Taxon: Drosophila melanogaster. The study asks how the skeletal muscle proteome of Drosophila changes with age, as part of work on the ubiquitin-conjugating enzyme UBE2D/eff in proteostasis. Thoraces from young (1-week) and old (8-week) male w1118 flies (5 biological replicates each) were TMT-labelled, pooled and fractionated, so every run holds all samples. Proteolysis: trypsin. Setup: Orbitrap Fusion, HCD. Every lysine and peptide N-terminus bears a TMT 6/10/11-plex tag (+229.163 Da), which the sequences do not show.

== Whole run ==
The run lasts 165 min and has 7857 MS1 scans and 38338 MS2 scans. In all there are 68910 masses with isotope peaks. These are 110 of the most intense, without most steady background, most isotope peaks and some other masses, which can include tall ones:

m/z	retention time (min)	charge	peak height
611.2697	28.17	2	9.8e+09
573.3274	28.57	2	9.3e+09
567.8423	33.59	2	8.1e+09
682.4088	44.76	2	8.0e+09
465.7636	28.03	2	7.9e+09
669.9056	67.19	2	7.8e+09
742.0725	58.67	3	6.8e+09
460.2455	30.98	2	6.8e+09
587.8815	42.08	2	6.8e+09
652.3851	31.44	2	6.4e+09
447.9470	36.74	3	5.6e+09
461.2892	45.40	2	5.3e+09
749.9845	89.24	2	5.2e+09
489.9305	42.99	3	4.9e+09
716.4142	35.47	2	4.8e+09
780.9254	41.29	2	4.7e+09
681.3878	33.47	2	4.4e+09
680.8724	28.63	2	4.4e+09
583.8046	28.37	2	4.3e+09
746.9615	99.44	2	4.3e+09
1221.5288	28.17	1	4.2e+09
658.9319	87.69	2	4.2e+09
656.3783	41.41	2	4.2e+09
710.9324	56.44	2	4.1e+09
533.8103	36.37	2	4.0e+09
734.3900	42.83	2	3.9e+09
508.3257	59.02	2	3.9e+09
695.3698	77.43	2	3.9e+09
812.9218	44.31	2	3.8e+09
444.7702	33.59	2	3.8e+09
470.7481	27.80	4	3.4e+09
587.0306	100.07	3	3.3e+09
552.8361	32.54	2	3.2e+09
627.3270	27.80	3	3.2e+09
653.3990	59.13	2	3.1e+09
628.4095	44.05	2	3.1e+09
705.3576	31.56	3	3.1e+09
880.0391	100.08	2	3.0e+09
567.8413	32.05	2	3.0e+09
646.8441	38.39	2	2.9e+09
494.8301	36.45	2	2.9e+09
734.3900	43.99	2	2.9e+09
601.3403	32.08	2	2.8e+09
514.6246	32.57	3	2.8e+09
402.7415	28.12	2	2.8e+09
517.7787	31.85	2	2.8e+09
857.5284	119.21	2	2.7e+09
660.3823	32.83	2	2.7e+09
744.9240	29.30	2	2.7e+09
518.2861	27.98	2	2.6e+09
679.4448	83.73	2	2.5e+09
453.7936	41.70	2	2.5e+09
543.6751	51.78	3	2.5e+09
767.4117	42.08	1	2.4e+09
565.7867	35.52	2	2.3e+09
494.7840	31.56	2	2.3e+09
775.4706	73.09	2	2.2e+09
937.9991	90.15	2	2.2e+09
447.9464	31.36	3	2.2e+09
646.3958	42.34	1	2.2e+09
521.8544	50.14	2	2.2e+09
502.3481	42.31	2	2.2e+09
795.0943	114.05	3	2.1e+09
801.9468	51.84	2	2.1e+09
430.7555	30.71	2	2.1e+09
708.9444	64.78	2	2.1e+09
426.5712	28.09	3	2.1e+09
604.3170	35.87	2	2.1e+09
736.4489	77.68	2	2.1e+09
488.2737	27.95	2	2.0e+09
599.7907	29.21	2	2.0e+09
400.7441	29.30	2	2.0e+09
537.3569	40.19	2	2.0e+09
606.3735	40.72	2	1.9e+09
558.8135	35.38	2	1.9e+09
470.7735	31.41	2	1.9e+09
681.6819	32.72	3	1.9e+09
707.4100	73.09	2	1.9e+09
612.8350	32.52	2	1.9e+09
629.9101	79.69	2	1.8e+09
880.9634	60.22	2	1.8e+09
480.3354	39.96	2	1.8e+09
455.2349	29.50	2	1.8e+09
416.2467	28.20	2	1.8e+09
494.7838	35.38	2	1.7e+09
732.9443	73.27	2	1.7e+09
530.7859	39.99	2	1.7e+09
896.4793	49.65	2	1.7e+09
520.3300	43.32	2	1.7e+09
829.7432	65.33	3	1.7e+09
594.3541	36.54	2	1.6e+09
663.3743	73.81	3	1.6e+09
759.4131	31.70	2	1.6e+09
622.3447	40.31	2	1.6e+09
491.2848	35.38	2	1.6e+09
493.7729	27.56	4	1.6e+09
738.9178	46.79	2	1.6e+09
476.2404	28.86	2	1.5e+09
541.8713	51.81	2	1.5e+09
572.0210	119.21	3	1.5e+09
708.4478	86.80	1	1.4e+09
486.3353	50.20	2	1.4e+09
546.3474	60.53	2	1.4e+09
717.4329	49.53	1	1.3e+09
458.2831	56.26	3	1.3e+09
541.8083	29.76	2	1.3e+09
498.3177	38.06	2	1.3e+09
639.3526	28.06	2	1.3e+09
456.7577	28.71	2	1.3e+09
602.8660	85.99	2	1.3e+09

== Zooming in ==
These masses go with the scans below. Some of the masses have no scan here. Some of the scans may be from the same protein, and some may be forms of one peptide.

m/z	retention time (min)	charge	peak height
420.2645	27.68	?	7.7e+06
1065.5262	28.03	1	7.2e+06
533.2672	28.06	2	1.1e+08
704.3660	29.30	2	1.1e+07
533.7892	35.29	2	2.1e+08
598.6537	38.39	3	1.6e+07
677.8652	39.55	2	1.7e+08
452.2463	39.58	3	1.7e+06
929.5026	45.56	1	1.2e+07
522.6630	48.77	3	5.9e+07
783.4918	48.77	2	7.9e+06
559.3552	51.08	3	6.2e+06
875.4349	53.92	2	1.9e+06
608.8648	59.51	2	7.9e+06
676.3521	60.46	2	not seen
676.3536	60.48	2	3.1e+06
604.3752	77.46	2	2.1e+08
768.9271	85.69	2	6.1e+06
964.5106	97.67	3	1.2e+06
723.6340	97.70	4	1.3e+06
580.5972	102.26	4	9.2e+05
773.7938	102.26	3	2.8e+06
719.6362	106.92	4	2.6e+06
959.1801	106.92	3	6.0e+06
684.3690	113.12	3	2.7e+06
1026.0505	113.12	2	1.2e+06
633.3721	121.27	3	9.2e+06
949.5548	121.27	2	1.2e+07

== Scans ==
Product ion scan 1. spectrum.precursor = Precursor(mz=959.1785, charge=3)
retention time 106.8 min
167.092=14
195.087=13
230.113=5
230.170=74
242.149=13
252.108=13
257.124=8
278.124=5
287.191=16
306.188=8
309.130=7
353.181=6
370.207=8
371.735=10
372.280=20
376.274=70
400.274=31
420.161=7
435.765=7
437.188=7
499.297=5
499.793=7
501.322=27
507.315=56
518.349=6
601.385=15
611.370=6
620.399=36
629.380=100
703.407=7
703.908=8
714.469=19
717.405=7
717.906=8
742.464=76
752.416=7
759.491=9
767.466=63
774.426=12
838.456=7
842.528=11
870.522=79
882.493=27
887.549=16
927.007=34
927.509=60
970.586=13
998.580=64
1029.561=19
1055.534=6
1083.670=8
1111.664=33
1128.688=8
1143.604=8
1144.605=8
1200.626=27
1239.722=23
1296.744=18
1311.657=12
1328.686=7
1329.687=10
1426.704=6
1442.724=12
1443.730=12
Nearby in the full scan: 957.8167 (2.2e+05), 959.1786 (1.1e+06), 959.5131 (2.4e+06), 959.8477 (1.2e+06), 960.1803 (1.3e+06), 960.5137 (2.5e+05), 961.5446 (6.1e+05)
ID: GITQLQQLQGHNQGNFDFLMK - confident
From: Rabconnectin-3B, isoform A (Rbcn-3B, Q9W543)
Fragment matches:
y1 +K 376.27
y2 +M 507.32
y3 +L 620.40
y4 +F 767.47
y5 +D 882.49
y6 +F 1029.56
y7 +N 1143.60
y8 +G 1200.63
y9 +Q 1328.69
y10 +N 1442.72
b1 +G 287.19
b2 +I 400.27
b3 +T 501.32
b4 +Q 629.38
b5 +L 742.46
b6 +Q 870.52
b7 +Q 998.58
b8 +L 1111.66
b9 +Q 1239.72
b10 +G 1296.74
b11++ +H 717.41
b12++ +N 774.43
b13++ +Q 838.46
y9-NH3 1311.66
b4-H2O 611.37
a2 372.28
a4 601.39
a5 714.47
a6 842.53
a7 970.59
a8 1083.67
int GH-CO 167.09
int GH 195.09
int TQ 230.11
int QL 242.15
int HN 252.11
int QQ 257.12
int GHN 309.13
int QLQ 370.21
int QGHN 437.19
intact tag 230.17
b11++ iso1 717.91
y7 iso1 1144.61
y9 iso1 1329.69
y10 iso1 1443.73

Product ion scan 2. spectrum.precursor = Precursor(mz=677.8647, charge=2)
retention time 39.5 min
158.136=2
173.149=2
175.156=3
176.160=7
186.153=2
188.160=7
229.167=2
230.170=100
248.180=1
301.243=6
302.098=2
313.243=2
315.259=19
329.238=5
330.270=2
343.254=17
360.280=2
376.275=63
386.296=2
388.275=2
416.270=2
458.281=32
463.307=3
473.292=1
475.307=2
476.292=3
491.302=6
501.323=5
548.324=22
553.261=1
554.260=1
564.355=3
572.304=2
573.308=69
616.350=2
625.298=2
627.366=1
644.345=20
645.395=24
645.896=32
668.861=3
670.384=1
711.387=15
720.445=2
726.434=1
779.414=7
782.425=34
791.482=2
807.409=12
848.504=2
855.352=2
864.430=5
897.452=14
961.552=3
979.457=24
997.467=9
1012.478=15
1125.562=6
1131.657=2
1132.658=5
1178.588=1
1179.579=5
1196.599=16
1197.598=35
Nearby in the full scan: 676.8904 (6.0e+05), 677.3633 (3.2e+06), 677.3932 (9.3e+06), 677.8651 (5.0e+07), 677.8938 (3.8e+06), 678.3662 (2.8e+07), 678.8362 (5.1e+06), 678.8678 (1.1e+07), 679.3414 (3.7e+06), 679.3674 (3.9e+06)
ID: IDDAYGDK - confident
From: Glycine cleavage system P protein (Gldc, Q9VH09)
Fragment matches:
y1 +K 376.28
y2 +D 491.30
y3 +G 548.32
y4 +Y 711.39
y5 +A 782.43
y6 +D 897.45
y7 +D 1012.48
b1 +I 343.25
b2 +D 458.28
b3 +D 573.31
b4 +A 644.35
b5 +Y 807.41
b6 +G 864.43
b7 +D 979.46
y2-H2O 473.29
a1 315.26
a4 616.35
a5 779.41
p-H2O++ 668.86
int DDA 302.10
intact tag 230.17

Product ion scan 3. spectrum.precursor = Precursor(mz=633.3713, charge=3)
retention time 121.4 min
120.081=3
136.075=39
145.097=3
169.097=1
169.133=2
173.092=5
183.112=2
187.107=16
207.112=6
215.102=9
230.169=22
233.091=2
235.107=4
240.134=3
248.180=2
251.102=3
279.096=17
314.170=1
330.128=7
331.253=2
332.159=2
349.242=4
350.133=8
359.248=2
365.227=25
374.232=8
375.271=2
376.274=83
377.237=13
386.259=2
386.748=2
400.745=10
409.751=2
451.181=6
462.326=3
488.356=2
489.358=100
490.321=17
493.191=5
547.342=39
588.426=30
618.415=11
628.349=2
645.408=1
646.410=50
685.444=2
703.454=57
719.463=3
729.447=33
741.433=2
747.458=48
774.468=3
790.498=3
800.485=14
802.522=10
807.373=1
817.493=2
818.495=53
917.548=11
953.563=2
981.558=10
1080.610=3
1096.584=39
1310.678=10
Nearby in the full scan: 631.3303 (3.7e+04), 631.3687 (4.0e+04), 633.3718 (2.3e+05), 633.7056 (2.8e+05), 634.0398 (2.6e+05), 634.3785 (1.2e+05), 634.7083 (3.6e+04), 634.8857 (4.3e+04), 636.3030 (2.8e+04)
ID: FIGVTAYDVDVLK - confident
From: GH17980p (Dmel\CG3397, Q9VGF1)
Fragment matches:
y1 +K 376.27
y2 +L 489.36
y3 +V 588.43
y4 +D 703.45
y5 +V 802.52
y6 +D 917.55
y7 +Y 1080.61
b1 +F 377.24
b2 +I 490.32
b3 +G 547.34
b4 +V 646.41
b5 +T 747.46
b6 +A 818.50
b7 +Y 981.56
b8 +D 1096.58
b10 +VD 1310.68
y1-NH3 359.25
y4-H2O 685.44
b5-H2O 729.45
b6-H2O 800.49
a1 349.24
a2 462.33
a4 618.42
a5 719.46
a6 790.50
a7 953.56
int TA-CO 145.10
int TA 173.09
int DV-CO 187.11
int AY-CO 207.11
int DV 215.10
int AY 235.11
int YD-CO 251.10
int YD 279.10
int VDV 314.17
int DVD 330.13
int AYD 350.13
int TAYD 451.18
int YDVD 493.19
imm F 120.08
imm Y 136.08
intact tag 230.17

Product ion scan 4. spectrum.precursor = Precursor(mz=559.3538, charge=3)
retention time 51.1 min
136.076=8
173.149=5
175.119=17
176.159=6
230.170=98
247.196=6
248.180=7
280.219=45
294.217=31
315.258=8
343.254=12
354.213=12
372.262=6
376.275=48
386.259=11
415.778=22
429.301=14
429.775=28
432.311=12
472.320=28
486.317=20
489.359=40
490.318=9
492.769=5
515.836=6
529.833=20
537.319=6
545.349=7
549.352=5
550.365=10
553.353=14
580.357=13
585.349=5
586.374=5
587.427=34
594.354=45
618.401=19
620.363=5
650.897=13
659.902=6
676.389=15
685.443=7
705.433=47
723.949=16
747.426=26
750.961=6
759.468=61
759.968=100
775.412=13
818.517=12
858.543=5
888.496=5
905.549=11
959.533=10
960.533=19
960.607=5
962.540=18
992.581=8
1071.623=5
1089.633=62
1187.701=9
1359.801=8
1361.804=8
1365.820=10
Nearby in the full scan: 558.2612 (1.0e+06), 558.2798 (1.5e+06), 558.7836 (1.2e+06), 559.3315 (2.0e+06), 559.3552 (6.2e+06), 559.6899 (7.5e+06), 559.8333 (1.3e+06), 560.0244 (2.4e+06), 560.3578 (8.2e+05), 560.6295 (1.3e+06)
ID: KPSSLSELK - confident
From: Rabconnectin-3B, isoform A (Rbcn-3B, Q9W543)
Fragment matches:
y1 +K 376.28
y2 +L 489.36
y3 +E 618.40
y4 +S 705.43
y5 +L 818.52
y6 +S 905.55
y7 +S 992.58
y8 +P 1089.63
b1 +K 587.43
b1++ 294.22
b3++ +PS 386.26
b4 +S 858.54
b4++ 429.78
b5++ +L 486.32
b6++ +S 529.83
b7 +E 1187.70
b7++ 594.35
b8++ +L 650.90
y8-H2O 1071.62
b7-H2O++ 585.35
p-H2O+++ 553.35
intact tag 230.17

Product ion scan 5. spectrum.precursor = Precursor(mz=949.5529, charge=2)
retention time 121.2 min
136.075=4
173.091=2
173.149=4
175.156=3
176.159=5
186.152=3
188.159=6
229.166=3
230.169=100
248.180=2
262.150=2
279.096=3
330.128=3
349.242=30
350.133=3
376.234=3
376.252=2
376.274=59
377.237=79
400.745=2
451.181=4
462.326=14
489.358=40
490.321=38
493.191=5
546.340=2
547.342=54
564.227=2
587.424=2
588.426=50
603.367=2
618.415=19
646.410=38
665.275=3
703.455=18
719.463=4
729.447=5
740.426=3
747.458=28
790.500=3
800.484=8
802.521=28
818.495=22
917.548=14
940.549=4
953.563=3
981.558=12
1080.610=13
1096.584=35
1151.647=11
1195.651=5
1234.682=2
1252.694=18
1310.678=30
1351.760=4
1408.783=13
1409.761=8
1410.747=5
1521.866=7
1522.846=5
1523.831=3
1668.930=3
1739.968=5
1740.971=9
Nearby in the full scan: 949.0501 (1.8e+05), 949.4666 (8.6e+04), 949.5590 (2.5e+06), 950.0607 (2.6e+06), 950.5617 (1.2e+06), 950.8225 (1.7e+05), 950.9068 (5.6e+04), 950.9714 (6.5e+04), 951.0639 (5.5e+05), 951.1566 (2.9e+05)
The same neutral mass as scan 3, at another charge and at about the same time. The peaks in common include scan 3's b10, y1, y2, y3, y4, y5, y6 and y7.
ID: FIGVTAYDVDVLK - confident
From: GH17980p (Dmel\CG3397, Q9VGF1)
Fragment matches:
y1 +K 376.27
y2 +L 489.36
y3 +V 588.43
y4 +D 703.46
y5 +V 802.52
y6 +D 917.55
y7 +Y 1080.61
y8 +A 1151.65
y9 +T 1252.69
y10 +V 1351.76
y11 +G 1408.78
y12 +I 1521.87
b1 +F 377.24
b2 +I 490.32
b3 +G 547.34
b4 +V 646.41
b5 +T 747.46
b6 +A 818.50
b7 +Y 981.56
b8 +D 1096.58
b9 +V 1195.65
b10 +D 1310.68
y9-H2O 1234.68
b5-H2O 729.45
b6-H2O 800.48
a1 349.24
a2 462.33
a4 618.42
a5 719.46
a6 790.50
a7 953.56
p-H2O++ 940.55
int TA 173.09
int YD 279.10
int DVD 330.13
int AYD 350.13
int TAYD 451.18
int YDVD 493.19
imm Y 136.08
intact tag 230.17

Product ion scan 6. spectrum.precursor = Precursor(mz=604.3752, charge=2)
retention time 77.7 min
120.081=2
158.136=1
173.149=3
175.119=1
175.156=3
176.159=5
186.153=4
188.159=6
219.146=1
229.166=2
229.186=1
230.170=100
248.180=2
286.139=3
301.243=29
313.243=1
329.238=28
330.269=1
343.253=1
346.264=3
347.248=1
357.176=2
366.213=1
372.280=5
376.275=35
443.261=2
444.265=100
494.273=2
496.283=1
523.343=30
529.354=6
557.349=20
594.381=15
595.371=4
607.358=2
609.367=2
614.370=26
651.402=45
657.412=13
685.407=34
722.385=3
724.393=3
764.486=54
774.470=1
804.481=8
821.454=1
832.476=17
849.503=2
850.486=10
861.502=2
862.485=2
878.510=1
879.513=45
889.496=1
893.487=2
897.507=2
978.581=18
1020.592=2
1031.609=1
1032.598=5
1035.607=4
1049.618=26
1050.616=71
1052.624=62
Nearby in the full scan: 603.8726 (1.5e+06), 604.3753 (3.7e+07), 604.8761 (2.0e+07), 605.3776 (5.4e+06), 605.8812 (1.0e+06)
ID: VDLGAFK - confident
From: Large ribosomal subunit protein eL6 (RpL6, Q9V9W3)
Fragment matches:
y1 +K 376.28
y2 +F 523.34
y3 +A 594.38
y4 +G 651.40
y5 +L 764.49
y6 +D 879.51
b1 +V 329.24
b2 +D 444.27
b3 +L 557.35
b4 +G 614.37
b5 +A 685.41
b6 +F 832.48
y6-H2O 861.50
y6-NH3 862.49
a1 301.24
a3 529.35
a5 657.41
a6 804.48
p-H2O++ 595.37
int DLG 286.14
int DLGA 357.18
imm F 120.08
intact tag 230.17

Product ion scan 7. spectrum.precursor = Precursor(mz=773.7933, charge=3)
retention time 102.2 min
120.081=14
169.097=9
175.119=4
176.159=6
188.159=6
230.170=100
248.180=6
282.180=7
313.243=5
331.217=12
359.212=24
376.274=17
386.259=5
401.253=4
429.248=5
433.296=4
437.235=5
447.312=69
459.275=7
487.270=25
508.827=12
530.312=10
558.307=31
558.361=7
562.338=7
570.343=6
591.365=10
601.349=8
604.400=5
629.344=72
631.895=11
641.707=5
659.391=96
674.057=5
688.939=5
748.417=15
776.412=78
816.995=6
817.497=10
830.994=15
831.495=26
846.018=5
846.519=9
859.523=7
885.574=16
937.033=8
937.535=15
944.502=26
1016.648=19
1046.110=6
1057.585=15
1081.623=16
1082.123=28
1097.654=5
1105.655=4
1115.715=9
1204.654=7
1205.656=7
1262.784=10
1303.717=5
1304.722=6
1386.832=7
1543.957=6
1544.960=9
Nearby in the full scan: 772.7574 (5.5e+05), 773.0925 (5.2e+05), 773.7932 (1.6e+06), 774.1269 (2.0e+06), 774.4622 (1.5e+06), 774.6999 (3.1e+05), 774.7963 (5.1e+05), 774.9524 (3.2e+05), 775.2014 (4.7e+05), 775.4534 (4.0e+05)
ID: EQAAFPAIFVKPDAK - confident
From: Glycine cleavage system P protein (Gldc, Q9VH09)
Fragment matches:
y1 +K 376.27
y2 +A 447.31
y3 +D 562.34
y4 +P 659.39
y5 +K 1016.65
y5++ 508.83
y6 +V 1115.72
y6++ 558.36
y7 +F 1262.78
y7++ 631.90
y10 +PAI 1543.96
y11++ +F 846.02
b1 +E 359.21
b2 +Q 487.27
b3 +A 558.31
b4 +A 629.34
b5 +F 776.41
b7 +PA 944.50
b8 +I 1057.59
b9 +F 1204.65
b10 +V 1303.72
b11++ +K 830.99
b13++ +PD 937.03
a1 331.22
a2 459.28
a3 530.31
a4 601.35
a5 748.42
int PA 169.10
int PAI 282.18
int FPAI 429.25
int KPD 570.34
int FVK 604.40
int PAIFVK 885.57
imm F 120.08
intact tag 230.17
b11++ iso1 831.50
y11++ iso1 846.52
b13++ iso1 937.54
b9 iso1 1205.66
b10 iso1 1304.72
y10 iso1 1544.96

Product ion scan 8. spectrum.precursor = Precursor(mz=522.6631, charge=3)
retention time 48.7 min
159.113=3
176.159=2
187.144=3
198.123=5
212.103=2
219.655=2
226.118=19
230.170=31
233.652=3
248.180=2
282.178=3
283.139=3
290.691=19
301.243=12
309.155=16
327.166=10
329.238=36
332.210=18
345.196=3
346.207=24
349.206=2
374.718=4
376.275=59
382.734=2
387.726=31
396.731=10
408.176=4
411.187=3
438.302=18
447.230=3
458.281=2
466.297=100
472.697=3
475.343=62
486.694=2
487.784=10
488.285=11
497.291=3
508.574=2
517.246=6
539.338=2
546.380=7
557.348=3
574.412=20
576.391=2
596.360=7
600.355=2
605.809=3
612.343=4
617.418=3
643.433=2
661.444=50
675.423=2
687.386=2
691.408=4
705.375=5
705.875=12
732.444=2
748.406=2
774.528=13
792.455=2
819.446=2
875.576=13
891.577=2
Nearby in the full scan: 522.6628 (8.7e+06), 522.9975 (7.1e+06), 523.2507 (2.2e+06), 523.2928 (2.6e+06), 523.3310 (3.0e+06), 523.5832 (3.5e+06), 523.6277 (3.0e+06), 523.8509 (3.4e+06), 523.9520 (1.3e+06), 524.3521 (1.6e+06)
ID: VHPQTLSVVK - confident
From: Glycine cleavage system P protein (Gldc, Q9VH09)
Fragment matches:
y1 +K 376.28
y2 +V 475.34
y3 +V 574.41
y4 +S 661.44
y5 +L 774.53
y6 +T 875.58
b1 +V 329.24
b2 +H 466.30
b2++ 233.65
b3++ +P 282.18
b4 +Q 691.41
b4++ 346.21
b5 +T 792.46
b5++ 396.73
y4-H2O 643.43
b5-H2O++ 387.73
b7-H2O++ 487.78
a1 301.24
a2 438.30
int PQ-CO 198.12
int PQ 226.12
int PQT-H2O 309.16
int PQT 327.17
intact tag 230.17
b7-H2O++ iso1 488.29

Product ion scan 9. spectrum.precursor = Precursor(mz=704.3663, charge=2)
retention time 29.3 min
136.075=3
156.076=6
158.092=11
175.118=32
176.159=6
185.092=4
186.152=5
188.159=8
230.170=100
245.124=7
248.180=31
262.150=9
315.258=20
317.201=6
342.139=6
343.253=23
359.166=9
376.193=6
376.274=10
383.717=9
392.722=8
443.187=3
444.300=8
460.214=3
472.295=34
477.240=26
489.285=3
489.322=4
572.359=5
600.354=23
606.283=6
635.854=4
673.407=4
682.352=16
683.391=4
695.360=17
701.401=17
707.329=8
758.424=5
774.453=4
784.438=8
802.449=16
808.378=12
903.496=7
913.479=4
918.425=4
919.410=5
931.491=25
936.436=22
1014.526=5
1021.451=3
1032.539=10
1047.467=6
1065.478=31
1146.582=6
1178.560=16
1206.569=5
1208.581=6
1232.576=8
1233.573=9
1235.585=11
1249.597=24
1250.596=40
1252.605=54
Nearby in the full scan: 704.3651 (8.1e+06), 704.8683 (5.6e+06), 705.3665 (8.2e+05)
ID: LEQTTETNSR - confident
From: Rootletin, isoform D (Root, Q9VCD1)
Fragment matches:
y1 +R 175.12
y2 +S 262.15
y3 +N 376.19
y4 +T 477.24
y5 +E 606.28
y6 +T 707.33
y7 +T 808.38
y8 +Q 936.44
y9 +E 1065.48
b1 +L 343.25
b2 +E 472.30
b3 +Q 600.35
b4 +T 701.40
b5 +T 802.45
b6 +E 931.49
b7 +T 1032.54
b8 +N 1146.58
y1-NH3 158.09
y2-NH3 245.12
y3-NH3 359.17
y4-NH3 460.21
y8-H2O 918.43
y8-NH3 919.41
y9-H2O 1047.47
b4-H2O 683.39
b5-H2O 784.44
b6-H2O 913.48
b7-H2O 1014.53
a1 315.26
a2 444.30
a3 572.36
a4 673.41
a5 774.45
a6 903.50
p-H2O++ 695.36
intact tag 230.17

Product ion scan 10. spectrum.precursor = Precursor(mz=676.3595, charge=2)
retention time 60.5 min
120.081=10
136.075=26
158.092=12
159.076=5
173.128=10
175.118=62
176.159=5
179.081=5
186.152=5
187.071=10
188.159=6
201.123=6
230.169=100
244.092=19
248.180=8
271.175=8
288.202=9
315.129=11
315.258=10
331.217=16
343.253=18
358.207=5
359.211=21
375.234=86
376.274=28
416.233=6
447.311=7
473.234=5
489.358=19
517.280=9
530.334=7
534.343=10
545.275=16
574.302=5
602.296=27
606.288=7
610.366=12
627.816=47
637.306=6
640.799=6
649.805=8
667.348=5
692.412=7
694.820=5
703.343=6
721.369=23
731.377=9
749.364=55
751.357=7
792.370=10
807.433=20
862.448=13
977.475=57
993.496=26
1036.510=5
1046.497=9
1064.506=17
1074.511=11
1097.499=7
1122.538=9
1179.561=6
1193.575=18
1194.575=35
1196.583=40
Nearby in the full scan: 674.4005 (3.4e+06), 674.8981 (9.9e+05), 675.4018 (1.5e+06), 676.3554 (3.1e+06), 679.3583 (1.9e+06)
ID: EGEGFIDSLR - probable
From: Rootletin, isoform D (Root, Q9VCD1)
Fragment matches:
y1 +R 175.12
y2 +L 288.20
y3 +S 375.23
y7 807.43
y9 +GE 993.50
b1 +E 359.21
b2 +G 416.23
b3 +E 545.28
b4 +G 602.30
b5 +F 749.36
b6 +I 862.45
b7 +D 977.48
b8 +S 1064.51
y1-NH3 158.09
y2-NH3 271.18
y3-NH3 358.21
y4-NH3 473.23
b8-H2O 1046.50
a1 331.22
a3 517.28
a4 574.30
a5 721.37
a8 1036.51
p-H2O++ 667.35
int GE-CO 159.08
int SL-CO 173.13
int GE 187.07
int SL 201.12
int GEG 244.09
imm F 120.08
intact tag 230.17

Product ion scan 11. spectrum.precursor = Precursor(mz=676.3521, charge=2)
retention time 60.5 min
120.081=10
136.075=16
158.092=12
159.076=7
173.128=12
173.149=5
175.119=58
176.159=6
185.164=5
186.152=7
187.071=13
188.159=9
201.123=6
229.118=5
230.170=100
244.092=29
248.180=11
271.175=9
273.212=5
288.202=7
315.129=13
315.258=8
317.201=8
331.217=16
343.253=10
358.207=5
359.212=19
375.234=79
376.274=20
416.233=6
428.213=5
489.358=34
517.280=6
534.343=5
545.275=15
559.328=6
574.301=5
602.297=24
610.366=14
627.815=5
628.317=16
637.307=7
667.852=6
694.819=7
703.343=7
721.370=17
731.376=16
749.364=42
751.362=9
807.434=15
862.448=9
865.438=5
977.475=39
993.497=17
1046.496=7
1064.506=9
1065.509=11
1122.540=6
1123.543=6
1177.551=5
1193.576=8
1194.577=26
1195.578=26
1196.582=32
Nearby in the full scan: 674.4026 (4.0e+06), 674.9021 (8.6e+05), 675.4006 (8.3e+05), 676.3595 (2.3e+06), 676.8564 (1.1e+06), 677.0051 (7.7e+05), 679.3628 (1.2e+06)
Same precursor as scan 10 and at about the same time. Recurring here: that scan's b6, b7, b8, y1, y2, y3, y7 and y9.
ID: EGEGFIDSLR - confident
From: Rootletin, isoform D (Root, Q9VCD1)
Fragment matches:
y1 +R 175.12
y2 +L 288.20
y3 +S 375.23
y7 807.43
y9 +GE 993.50
b1 +E 359.21
b2 +G 416.23
b3 +E 545.28
b4 +G 602.30
b5 +F 749.36
b6 +I 862.45
b7 +D 977.48
b8 +S 1064.51
y1-NH3 158.09
y2-NH3 271.18
y3-NH3 358.21
b8-H2O 1046.50
a1 331.22
a3 517.28
a4 574.30
a5 721.37
int GE-CO 159.08
int SL-CO 173.13
int GE 187.07
int SL 201.12
int ID 229.12
int GEG 244.09
imm F 120.08
intact tag 230.17
b8 iso1 1065.51

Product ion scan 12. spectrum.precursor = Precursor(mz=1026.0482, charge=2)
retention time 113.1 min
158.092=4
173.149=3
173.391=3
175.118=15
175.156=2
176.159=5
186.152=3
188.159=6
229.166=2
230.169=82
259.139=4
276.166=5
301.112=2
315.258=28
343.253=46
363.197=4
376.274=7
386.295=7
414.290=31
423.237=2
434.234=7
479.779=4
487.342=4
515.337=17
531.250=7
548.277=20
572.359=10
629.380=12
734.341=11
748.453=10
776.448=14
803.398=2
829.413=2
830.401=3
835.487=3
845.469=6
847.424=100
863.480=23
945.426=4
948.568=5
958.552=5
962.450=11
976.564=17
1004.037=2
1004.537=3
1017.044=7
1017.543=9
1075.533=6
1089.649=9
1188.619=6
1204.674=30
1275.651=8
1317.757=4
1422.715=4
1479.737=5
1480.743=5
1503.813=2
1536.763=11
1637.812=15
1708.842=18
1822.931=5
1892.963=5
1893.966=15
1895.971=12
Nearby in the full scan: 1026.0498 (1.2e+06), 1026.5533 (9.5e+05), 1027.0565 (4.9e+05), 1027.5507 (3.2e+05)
ID: LATGGFSLIDLGENASTR - confident
From: non-specific serine/threonine protein kinase (Dmel\CG1227, Q9VI84)
Fragment matches:
y1 +R 175.12
y2 +T 276.17
y3 +S 363.20
y4 +A 434.23
y5 +N 548.28
y7 +GE 734.34
y8 +L 847.42
y9 +D 962.45
y10 +I 1075.53
y11 +L 1188.62
y12 +S 1275.65
y13 +F 1422.72
y14 +G 1479.74
y15 +G 1536.76
y16 +T 1637.81
y17 +A 1708.84
b1 +L 343.25
b2 +A 414.29
b3 +T 515.34
b4 +G 572.36
b5 +G 629.38
b6 +F 776.45
b7 +S 863.48
b8 +L 976.56
b9 +I 1089.65
b10 +D 1204.67
b11 +L 1317.76
b13 +GE 1503.81
y1-NH3 158.09
y2-NH3 259.14
y5-NH3 531.25
y8-H2O 829.41
y8-NH3 830.40
y9-NH3 945.43
b7-H2O 845.47
b8-H2O 958.55
a1 315.26
a2 386.30
a3 487.34
a6 748.45
a7 835.49
a8 948.57
p-H2O++ 1017.04
p-NH3++ 1017.54
int GEN 301.11
intact tag 230.17
y14 iso1 1480.74

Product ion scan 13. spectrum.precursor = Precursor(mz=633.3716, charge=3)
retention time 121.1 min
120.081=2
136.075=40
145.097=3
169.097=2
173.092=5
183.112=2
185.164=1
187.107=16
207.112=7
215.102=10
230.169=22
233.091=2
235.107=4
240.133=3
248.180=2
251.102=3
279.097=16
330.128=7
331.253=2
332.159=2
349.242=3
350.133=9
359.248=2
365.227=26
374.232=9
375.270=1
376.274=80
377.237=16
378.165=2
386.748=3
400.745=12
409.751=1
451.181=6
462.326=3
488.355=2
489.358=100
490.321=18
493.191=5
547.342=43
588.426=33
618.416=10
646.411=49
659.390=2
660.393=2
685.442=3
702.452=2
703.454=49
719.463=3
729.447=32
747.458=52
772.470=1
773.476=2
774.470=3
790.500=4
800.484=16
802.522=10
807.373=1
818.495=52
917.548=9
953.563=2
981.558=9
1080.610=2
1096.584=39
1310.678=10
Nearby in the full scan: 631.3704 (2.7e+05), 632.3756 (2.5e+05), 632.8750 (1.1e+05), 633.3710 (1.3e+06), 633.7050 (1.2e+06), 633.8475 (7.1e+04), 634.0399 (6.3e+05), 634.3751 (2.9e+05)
Same precursor as scan 3 and at about the same time. Shared peaks include that scan's b10, y1, y2, y3, y4, y5, y6 and y7.
ID: FIGVTAYDVDVLK - confident
From: GH17980p (Dmel\CG3397, Q9VGF1)
Fragment matches:
y1 +K 376.27
y2 +L 489.36
y3 +V 588.43
y4 +D 703.45
y5 +V 802.52
y6 +D 917.55
y7 +Y 1080.61
b1 +F 377.24
b2 +I 490.32
b3 +G 547.34
b4 +V 646.41
b5 +T 747.46
b6 +A 818.50
b7 +Y 981.56
b8 +D 1096.58
b10 +VD 1310.68
y1-NH3 359.25
y4-H2O 685.44
b5-H2O 729.45
b6-H2O 800.48
a1 349.24
a2 462.33
a4 618.42
a5 719.46
a6 790.50
a7 953.56
int TA-CO 145.10
int TA 173.09
int DV-CO 187.11
int AY-CO 207.11
int DV 215.10
int AY 235.11
int YD-CO 251.10
int YD 279.10
int DVD 330.13
int AYD 350.13
int YDV 378.17
int TAYD 451.18
int YDVD 493.19
imm F 120.08
imm Y 136.08
intact tag 230.17

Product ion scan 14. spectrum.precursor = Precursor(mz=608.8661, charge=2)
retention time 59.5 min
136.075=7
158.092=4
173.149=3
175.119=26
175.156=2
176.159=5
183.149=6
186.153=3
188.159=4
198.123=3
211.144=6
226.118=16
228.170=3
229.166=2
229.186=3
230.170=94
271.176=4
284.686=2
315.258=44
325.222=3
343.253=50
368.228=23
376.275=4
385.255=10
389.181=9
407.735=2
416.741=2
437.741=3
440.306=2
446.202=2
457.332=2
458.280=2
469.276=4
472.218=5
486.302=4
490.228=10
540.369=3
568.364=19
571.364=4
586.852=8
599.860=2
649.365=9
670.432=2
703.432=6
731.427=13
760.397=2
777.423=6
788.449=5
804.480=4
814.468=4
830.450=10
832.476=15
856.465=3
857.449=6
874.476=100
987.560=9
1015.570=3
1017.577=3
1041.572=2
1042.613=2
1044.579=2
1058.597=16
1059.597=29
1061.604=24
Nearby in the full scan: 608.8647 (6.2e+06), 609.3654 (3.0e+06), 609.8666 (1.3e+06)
ID: LPQYTPLR - confident
From: Rabconnectin-3B, isoform A (Rbcn-3B, Q9W543)
Fragment matches:
y1 +R 175.12
y3 +PL 385.26
y4 +T 486.30
y5 +Y 649.37
y6 +Q 777.42
y7 +P 874.48
y7++ 437.74
b1 +L 343.25
b2 +P 440.31
b3 +Q 568.36
b4 +Y 731.43
b5 +T 832.48
b7 +PL 1042.61
y1-NH3 158.09
y2-NH3 271.18
y3-NH3 368.23
y4-NH3 469.28
y6-NH3 760.40
y7-H2O 856.47
y7-NH3 857.45
b5-H2O 814.47
a1 315.26
a3 540.37
a4 703.43
a5 804.48
p-H2O++ 599.86
int PL-CO 183.15
int PQ-CO 198.12
int PL 211.14
int PQ 226.12
int PQY 389.18
int PQYT 490.23
imm Y 136.08
intact tag 230.17

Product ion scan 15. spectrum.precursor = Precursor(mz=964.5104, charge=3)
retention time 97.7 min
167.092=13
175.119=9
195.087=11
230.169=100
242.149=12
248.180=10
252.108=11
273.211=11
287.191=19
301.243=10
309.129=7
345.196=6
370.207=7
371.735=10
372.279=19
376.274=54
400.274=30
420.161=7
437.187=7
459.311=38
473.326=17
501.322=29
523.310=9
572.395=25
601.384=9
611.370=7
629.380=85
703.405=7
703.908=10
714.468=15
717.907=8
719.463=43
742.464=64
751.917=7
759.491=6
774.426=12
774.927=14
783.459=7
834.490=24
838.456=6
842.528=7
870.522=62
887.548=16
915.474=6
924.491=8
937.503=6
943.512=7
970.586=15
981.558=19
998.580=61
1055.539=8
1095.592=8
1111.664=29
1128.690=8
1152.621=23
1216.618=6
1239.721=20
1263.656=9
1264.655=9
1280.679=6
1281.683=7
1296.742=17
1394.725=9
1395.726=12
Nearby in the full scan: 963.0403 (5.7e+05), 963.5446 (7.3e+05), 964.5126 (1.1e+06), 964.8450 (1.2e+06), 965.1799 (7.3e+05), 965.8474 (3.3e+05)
Relative to scan 1, this peptide measures about 16.00 Da heavier. Shared peaks include that scan's b6, b7, b8, b9, b10, b12++, b13++ and y1. Shifted by that mass: that scan's y2 to 523.31, y4 to 783.46, y8 to 1216.62.
ID: GITQLQQLQGHNQGNFDFLM(ox)K - confident
From: Rabconnectin-3B, isoform A (Rbcn-3B, Q9W543)
Fragment matches:
y1 +K 376.27
y2 +M(ox) 523.31
y4 +FL 783.46
y8 1216.62
b1 +G 287.19
b2 +I 400.27
b3 +T 501.32
b4 +Q 629.38
b5 +L 742.46
b6 +Q 870.52
b7 +Q 998.58
b8 +L 1111.66
b9 +Q 1239.72
b10 +G 1296.74
b12++ +HN 774.43
b13++ +Q 838.46
y2-CH4SO 459.31
y3-CH4SO 572.40
y4-CH4SO 719.46
y5-CH4SO 834.49
y8-CH4SO 1152.62
y9-CH4SO 1280.68
y10-CH4SO 1394.73
b4-H2O 611.37
b7-NH3 981.56
b15-NH3++ 915.47
a2 372.28
a3 473.33
a4 601.38
a5 714.47
a6 842.53
a7 970.59
int GH-CO 167.09
int GH 195.09
int QL 242.15
int HN 252.11
int GHN 309.13
int QLQ 370.21
int QGHN 437.19
intact tag 230.17
b12++ iso1 774.93
y9-CH4SO iso1 1281.68
y10-CH4SO iso1 1395.73

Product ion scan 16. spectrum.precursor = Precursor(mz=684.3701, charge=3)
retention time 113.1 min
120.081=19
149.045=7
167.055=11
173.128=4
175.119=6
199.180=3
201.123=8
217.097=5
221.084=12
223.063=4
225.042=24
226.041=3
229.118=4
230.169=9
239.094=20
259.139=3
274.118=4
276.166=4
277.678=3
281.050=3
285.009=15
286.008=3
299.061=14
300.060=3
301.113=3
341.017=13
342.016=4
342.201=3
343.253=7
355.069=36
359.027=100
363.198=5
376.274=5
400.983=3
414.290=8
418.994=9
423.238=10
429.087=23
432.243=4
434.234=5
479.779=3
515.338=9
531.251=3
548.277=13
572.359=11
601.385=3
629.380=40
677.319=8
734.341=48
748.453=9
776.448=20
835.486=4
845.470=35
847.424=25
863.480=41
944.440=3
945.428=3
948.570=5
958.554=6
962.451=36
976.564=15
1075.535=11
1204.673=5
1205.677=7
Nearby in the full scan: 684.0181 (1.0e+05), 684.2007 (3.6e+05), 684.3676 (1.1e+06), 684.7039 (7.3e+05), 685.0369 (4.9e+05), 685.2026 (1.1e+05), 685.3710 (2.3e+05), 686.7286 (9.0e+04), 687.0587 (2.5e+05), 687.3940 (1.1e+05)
Same neutral mass as scan 12, in a different charge state and at about the same time. Shared peaks include that scan's y2, y3, y4, y5, y7, y8, y9 and y10.
ID: LATGGFSLIDLGENASTR - confident
From: non-specific serine/threonine protein kinase (Dmel\CG1227, Q9VI84)
Fragment matches:
y1 +R 175.12
y2 +T 276.17
y3 +S 363.20
y4 +A 434.23
y5 +N 548.28
y6 +E 677.32
y7 +G 734.34
y8 +L 847.42
y9 +D 962.45
y10 +I 1075.54
b1 +L 343.25
b2 +A 414.29
b3 +T 515.34
b4 +G 572.36
b5 +G 629.38
b6 +F 776.45
b7 +S 863.48
b8 +L 976.56
b10 +ID 1204.67
y2-NH3 259.14
y5-NH3 531.25
y9-H2O 944.44
y9-NH3 945.43
b7-H2O 845.47
b8-H2O 958.55
a5 601.39
a6 748.45
a7 835.49
a8 948.57
int SL-CO 173.13
int SL 201.12
int ID 229.12
int GEN 301.11
int LID 342.20
imm F 120.08
intact tag 230.17
b10 iso1 1205.68

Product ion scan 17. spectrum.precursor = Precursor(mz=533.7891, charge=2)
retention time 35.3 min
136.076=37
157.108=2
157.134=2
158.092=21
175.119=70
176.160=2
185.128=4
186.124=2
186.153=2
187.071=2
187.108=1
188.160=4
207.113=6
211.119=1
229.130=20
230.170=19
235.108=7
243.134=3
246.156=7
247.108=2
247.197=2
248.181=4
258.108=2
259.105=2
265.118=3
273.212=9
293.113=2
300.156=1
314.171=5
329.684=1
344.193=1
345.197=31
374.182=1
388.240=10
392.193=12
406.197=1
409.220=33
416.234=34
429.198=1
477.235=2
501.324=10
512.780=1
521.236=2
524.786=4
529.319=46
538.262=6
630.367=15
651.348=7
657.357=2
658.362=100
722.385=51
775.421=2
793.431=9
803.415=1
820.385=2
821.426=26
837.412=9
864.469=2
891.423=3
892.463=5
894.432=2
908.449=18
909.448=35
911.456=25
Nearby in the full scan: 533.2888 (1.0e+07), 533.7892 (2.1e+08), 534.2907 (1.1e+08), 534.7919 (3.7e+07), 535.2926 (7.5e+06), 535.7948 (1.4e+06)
ID: DALEYAR - confident
From: RH54067p (CG9498, Q8SXE7)
Fragment matches:
y1 +R 175.12
y2 +A 246.16
y3 +Y 409.22
y4 +E 538.26
y5 +L 651.35
y6 +A 722.39
b1 +D 345.20
b2 +A 416.23
b3 +L 529.32
b4 +E 658.36
b5 +Y 821.43
b6 +A 892.46
y1-H2O 157.11
y1-NH3 158.09
y2-NH3 229.13
y3-NH3 392.19
y4-NH3 521.24
b5-H2O 803.42
a2 388.24
a3 501.32
a4 630.37
a5 793.43
a6 864.47
p-H2O++ 524.79
int AL-CO 157.13
int AL 185.13
int YA-CO 207.11
int YA 235.11
int LE 243.13
int EY-CO 265.12
int EY 293.11
int ALE 314.17
int LEY 406.20
int ALEY 477.24
imm Y 136.08
intact tag 230.17

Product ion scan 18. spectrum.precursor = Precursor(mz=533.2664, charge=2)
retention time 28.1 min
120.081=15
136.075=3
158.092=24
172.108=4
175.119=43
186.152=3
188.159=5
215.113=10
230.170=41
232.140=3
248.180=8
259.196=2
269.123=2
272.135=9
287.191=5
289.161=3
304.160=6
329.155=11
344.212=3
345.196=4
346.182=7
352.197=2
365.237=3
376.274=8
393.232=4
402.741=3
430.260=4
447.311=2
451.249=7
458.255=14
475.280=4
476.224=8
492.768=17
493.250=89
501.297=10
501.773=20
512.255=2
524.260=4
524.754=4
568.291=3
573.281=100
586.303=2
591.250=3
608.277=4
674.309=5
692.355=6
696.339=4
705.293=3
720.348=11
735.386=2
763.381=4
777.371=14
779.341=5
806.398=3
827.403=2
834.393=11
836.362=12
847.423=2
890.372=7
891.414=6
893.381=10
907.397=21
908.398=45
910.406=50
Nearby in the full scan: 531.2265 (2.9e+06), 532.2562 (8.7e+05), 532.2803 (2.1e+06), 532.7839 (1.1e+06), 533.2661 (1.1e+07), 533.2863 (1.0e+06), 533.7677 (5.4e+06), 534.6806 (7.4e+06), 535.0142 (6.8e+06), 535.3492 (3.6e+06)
ID: GGNDFGGGR - confident
From: Glorund, isoform D (glo, A0ACD4DAT6)
Fragment matches:
y1 +R 175.12
y2 +G 232.14
y3 +G 289.16
y4 +G 346.18
y5 +F 493.25
y6 +D 608.28
y8 +GN 779.34
b1 +G 287.19
b2 +G 344.21
b3 +N 458.26
b4 +D 573.28
b5 +F 720.35
b6 +G 777.37
b7 +G 834.39
b8 +G 891.41
y1-NH3 158.09
y2-NH3 215.11
y3-NH3 272.14
y4-NH3 329.16
y5-NH3 476.22
y6-NH3 591.25
y7-NH3 705.29
a1 259.20
a3 430.26
a5 692.36
a7 806.40
p-H2O++ 524.26
p-NH3++ 524.75
imm F 120.08
intact tag 230.17

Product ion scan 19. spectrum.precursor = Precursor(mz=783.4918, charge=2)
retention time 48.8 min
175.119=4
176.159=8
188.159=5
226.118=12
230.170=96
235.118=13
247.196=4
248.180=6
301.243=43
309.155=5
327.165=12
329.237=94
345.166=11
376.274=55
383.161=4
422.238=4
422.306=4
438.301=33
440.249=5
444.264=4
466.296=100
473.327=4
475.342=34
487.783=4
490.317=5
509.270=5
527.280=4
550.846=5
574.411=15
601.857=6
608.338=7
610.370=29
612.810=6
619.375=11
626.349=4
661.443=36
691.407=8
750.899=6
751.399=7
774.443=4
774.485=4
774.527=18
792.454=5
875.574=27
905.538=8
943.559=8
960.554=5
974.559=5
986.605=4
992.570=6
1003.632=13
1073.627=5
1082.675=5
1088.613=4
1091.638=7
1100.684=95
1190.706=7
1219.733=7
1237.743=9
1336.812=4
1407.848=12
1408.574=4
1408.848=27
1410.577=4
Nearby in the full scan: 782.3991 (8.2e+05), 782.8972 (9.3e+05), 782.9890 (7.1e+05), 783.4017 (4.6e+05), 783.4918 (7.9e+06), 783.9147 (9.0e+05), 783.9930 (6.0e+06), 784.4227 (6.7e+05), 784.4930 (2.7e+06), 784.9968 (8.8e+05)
Same neutral mass as scan 8, at another charge and at about the same time. Shared peaks include that scan's b4, b5, y1, y2, y3, y4, y5 and y6.
ID: VHPQTLSVVK - confident
From: Glycine cleavage system P protein (Gldc, Q9VH09)
Fragment matches:
y1 +K 376.27
y2 +V 475.34
y3 +V 574.41
y4 +S 661.44
y5 +L 774.53
y6 +T 875.57
y7 +Q 1003.63
y8 +P 1100.68
y8++ 550.85
y9 +H 1237.74
y9++ 619.38
b1 +V 329.24
b2 +H 466.30
b4 +PQ 691.41
b5 +T 792.45
b6 +L 905.54
b7 +S 992.57
b8 +V 1091.64
b9 +V 1190.71
y7-NH3 986.61
y8-H2O 1082.68
y9-H2O 1219.73
y9-H2O++ 610.37
b5-H2O 774.44
b6-H2O++ 444.26
b7-H2O 974.56
b7-H2O++ 487.78
b8-H2O 1073.63
a1 301.24
a2 438.30
p-H2O++ 774.49
int PQ 226.12
int HP 235.12
int PQT-H2O 309.16
int PQT 327.17
int PQTL 440.25
int PQTLS 527.28
int PQTLSV 626.35
intact tag 230.17

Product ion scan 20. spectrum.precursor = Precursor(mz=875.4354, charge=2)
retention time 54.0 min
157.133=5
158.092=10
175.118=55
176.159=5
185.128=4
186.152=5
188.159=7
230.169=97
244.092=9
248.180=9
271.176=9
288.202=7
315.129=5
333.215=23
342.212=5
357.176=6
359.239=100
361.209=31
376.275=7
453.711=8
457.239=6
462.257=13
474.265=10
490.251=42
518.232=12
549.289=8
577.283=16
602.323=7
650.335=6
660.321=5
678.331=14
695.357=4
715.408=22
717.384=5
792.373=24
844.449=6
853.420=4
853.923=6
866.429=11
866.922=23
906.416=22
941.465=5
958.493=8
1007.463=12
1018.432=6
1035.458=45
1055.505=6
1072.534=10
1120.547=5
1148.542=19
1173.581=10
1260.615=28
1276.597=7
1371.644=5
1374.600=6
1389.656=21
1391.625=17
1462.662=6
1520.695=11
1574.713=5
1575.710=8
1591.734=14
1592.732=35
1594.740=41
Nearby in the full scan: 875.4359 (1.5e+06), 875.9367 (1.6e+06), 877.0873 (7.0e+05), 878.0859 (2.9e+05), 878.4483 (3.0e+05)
ID: MESTNNELQDALR - confident
From: Rootletin, isoform D (Root, Q9VCD1)
Fragment matches:
y1 +R 175.12
y2 +L 288.20
y3 +A 359.24
y4 +D 474.27
y5 +Q 602.32
y6 +L 715.41
y7 +E 844.45
y8 +N 958.49
y9 +N 1072.53
y10 +T 1173.58
y11 +S 1260.62
y12 +E 1389.66
b1 +M 361.21
b2 +E 490.25
b3 +S 577.28
b4 +T 678.33
b5 +N 792.37
b6 +N 906.42
b7 +E 1035.46
b8 +L 1148.54
b9 +Q 1276.60
b10 +D 1391.63
b11 +A 1462.66
y1-NH3 158.09
y2-NH3 271.18
y3-NH3 342.21
y4-NH3 457.24
y8-NH3 941.47
y9-NH3 1055.51
y12-H2O 1371.64
b4-H2O 660.32
b7-NH3 1018.43
b10-NH3 1374.60
a1 333.22
a2 462.26
a3 549.29
a4 650.34
a7 1007.46
a8 1120.55
p-H2O++ 866.43
p-NH3++ 866.92
int AL-CO 157.13
int AL 185.13
int NE 244.09
int QDA 315.13
int NEL 357.18
intact tag 230.17

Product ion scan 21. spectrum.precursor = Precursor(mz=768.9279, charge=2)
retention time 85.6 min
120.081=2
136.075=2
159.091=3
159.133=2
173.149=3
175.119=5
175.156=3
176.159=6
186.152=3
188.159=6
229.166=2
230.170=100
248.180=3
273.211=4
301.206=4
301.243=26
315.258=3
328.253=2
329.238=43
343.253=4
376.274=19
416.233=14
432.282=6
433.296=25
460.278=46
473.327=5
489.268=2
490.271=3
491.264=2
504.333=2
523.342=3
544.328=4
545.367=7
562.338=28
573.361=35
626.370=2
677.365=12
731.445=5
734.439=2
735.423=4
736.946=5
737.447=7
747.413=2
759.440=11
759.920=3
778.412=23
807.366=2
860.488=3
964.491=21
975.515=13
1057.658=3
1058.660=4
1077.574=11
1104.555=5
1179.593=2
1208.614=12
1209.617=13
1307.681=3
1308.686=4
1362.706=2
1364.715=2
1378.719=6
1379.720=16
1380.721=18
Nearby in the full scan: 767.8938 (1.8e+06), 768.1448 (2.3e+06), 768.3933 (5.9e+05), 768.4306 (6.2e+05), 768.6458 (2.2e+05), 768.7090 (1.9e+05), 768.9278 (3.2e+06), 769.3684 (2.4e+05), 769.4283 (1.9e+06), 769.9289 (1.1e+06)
ID: VMLWTDEGK - confident
From: Rabconnectin-3B, isoform A (Rbcn-3B, Q9W543)
Fragment matches:
y1 +K 376.27
y2 +G 433.30
y3 +E 562.34
y4 +D 677.37
y5 +T 778.41
y6 +W 964.49
y7 +L 1077.57
y8 +M 1208.61
b1 +V 329.24
b2 +M 460.28
b3 +L 573.36
b4 +W 759.44
b5 +T 860.49
b6 +D 975.52
b7 +E 1104.56
y3-H2O 544.33
a1 301.24
a2 432.28
a3 545.37
a4 731.45
p-H2O++ 759.92
imm W 159.09
intact tag 230.17
y8 iso1 1209.62

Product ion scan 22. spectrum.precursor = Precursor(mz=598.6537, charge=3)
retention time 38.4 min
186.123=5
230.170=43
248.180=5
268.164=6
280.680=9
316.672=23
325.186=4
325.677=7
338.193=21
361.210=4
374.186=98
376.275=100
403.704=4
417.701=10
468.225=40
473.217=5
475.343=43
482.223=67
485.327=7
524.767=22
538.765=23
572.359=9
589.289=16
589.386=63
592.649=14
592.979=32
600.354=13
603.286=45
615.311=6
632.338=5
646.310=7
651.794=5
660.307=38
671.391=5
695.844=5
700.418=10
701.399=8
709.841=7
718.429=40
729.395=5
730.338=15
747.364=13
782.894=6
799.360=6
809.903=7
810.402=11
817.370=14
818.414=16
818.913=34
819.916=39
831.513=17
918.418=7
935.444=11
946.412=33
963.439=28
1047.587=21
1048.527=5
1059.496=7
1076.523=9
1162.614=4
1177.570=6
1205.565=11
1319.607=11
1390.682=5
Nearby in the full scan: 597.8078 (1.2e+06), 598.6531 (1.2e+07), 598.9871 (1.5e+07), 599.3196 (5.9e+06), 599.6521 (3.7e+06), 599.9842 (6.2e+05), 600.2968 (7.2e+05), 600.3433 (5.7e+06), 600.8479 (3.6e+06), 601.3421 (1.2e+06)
ID: MRDDSELENVK - confident
From: Mitochondrial calcium uptake 3, isoform D (MICU3, A0A0B4KHF1)
Fragment matches:
y1 +K 376.28
y2 +V 475.34
y3 +N 589.39
y4 +E 718.43
y5 +L 831.51
y7 +SE 1047.59
y8 +D 1162.61
b1 +M 361.21
b3 +RD 632.34
b3++ 316.67
b4 +D 747.36
b4++ 374.19
b5++ +S 417.70
b6 +E 963.44
b6++ 482.22
b7 +L 1076.52
b7++ 538.77
b8 +E 1205.57
b8++ 603.29
b9 +N 1319.61
b9++ 660.31
b10++ +V 709.84
y3-NH3 572.36
y4-H2O 700.42
y4-NH3 701.40
b3-NH3 615.31
b4-NH3 730.34
b5-NH3 817.37
b6-NH3 946.41
b6-H2O++ 473.22
b7-NH3 1059.50
b9-NH3++ 651.79
a6 935.44
a7 1048.53
a8 1177.57
p-H2O+++ 592.65
p-NH3+++ 592.98
intact tag 230.17

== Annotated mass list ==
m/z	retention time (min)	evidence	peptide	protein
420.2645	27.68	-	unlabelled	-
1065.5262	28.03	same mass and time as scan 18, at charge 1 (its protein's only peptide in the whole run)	GGNDFGGGR	glo (rests on one peptide)
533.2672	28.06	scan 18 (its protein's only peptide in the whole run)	GGNDFGGGR	glo (rests on one peptide)
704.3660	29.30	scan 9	LEQTTETNSR	Root
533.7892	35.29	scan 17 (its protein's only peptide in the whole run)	DALEYAR	RH54067p (Q8SXE7) (rests on one peptide)
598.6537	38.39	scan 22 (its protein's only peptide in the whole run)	MRDDSELENVK	MICU3 (rests on one peptide)
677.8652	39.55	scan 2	IDDAYGDK	Gldc
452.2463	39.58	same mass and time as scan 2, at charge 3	IDDAYGDK	Gldc
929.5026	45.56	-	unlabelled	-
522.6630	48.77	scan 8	VHPQTLSVVK	Gldc
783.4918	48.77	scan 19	VHPQTLSVVK	Gldc
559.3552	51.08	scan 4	KPSSLSELK	Rbcn-3B
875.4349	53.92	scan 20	MESTNNELQDALR	Root
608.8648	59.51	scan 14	LPQYTPLR	Rbcn-3B
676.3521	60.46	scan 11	EGEGFIDSLR	Root
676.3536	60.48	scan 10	EGEGFIDSLR	Root
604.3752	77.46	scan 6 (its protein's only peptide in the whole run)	VDLGAFK	RpL6 (rests on one peptide)
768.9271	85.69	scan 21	VMLWTDEGK	Rbcn-3B
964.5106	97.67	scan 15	GITQLQQLQGHNQGNFDFLM(ox)K	Rbcn-3B
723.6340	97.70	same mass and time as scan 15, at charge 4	GITQLQQLQGHNQGNFDFLM(ox)K	Rbcn-3B
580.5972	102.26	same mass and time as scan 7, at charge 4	EQAAFPAIFVKPDAK	Gldc
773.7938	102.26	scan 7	EQAAFPAIFVKPDAK	Gldc
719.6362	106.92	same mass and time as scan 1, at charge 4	GITQLQQLQGHNQGNFDFLMK	Rbcn-3B
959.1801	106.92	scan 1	GITQLQQLQGHNQGNFDFLMK	Rbcn-3B
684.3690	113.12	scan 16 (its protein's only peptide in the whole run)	LATGGFSLIDLGENASTR	non-specific serine/threonine protein kinase (Q9VI84) (rests on one peptide)
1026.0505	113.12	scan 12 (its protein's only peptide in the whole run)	LATGGFSLIDLGENASTR	non-specific serine/threonine protein kinase (Q9VI84) (rests on one peptide)
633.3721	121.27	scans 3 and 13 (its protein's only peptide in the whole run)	FIGVTAYDVDVLK	GH17980p (Q9VGF1) (rests on one peptide)
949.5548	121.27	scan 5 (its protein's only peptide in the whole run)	FIGVTAYDVDVLK	GH17980p (Q9VGF1) (rests on one peptide)

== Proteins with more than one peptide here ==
- Scans 1, 4, 14, 15 and 21: 4 peptides of Rabconnectin-3B, isoform A (Rbcn-3B, Q9W543). These scans cover residues 268-276, 658-678, 1141-1149 and 1233-1240 of its 1525 residues.
- Scans 2, 7, 8 and 19: 3 peptides of Glycine cleavage system P protein (Gldc, Q9VH09). These scans cover residues 199-208, 943-957 and 965-972 of its 985 residues.
- Scans 9, 10, 11 and 20: 3 peptides of Rootletin, isoform D (Root, Q9VCD1). These scans cover residues 837-846, 1150-1162 and 1166-1175 of its 2048 residues.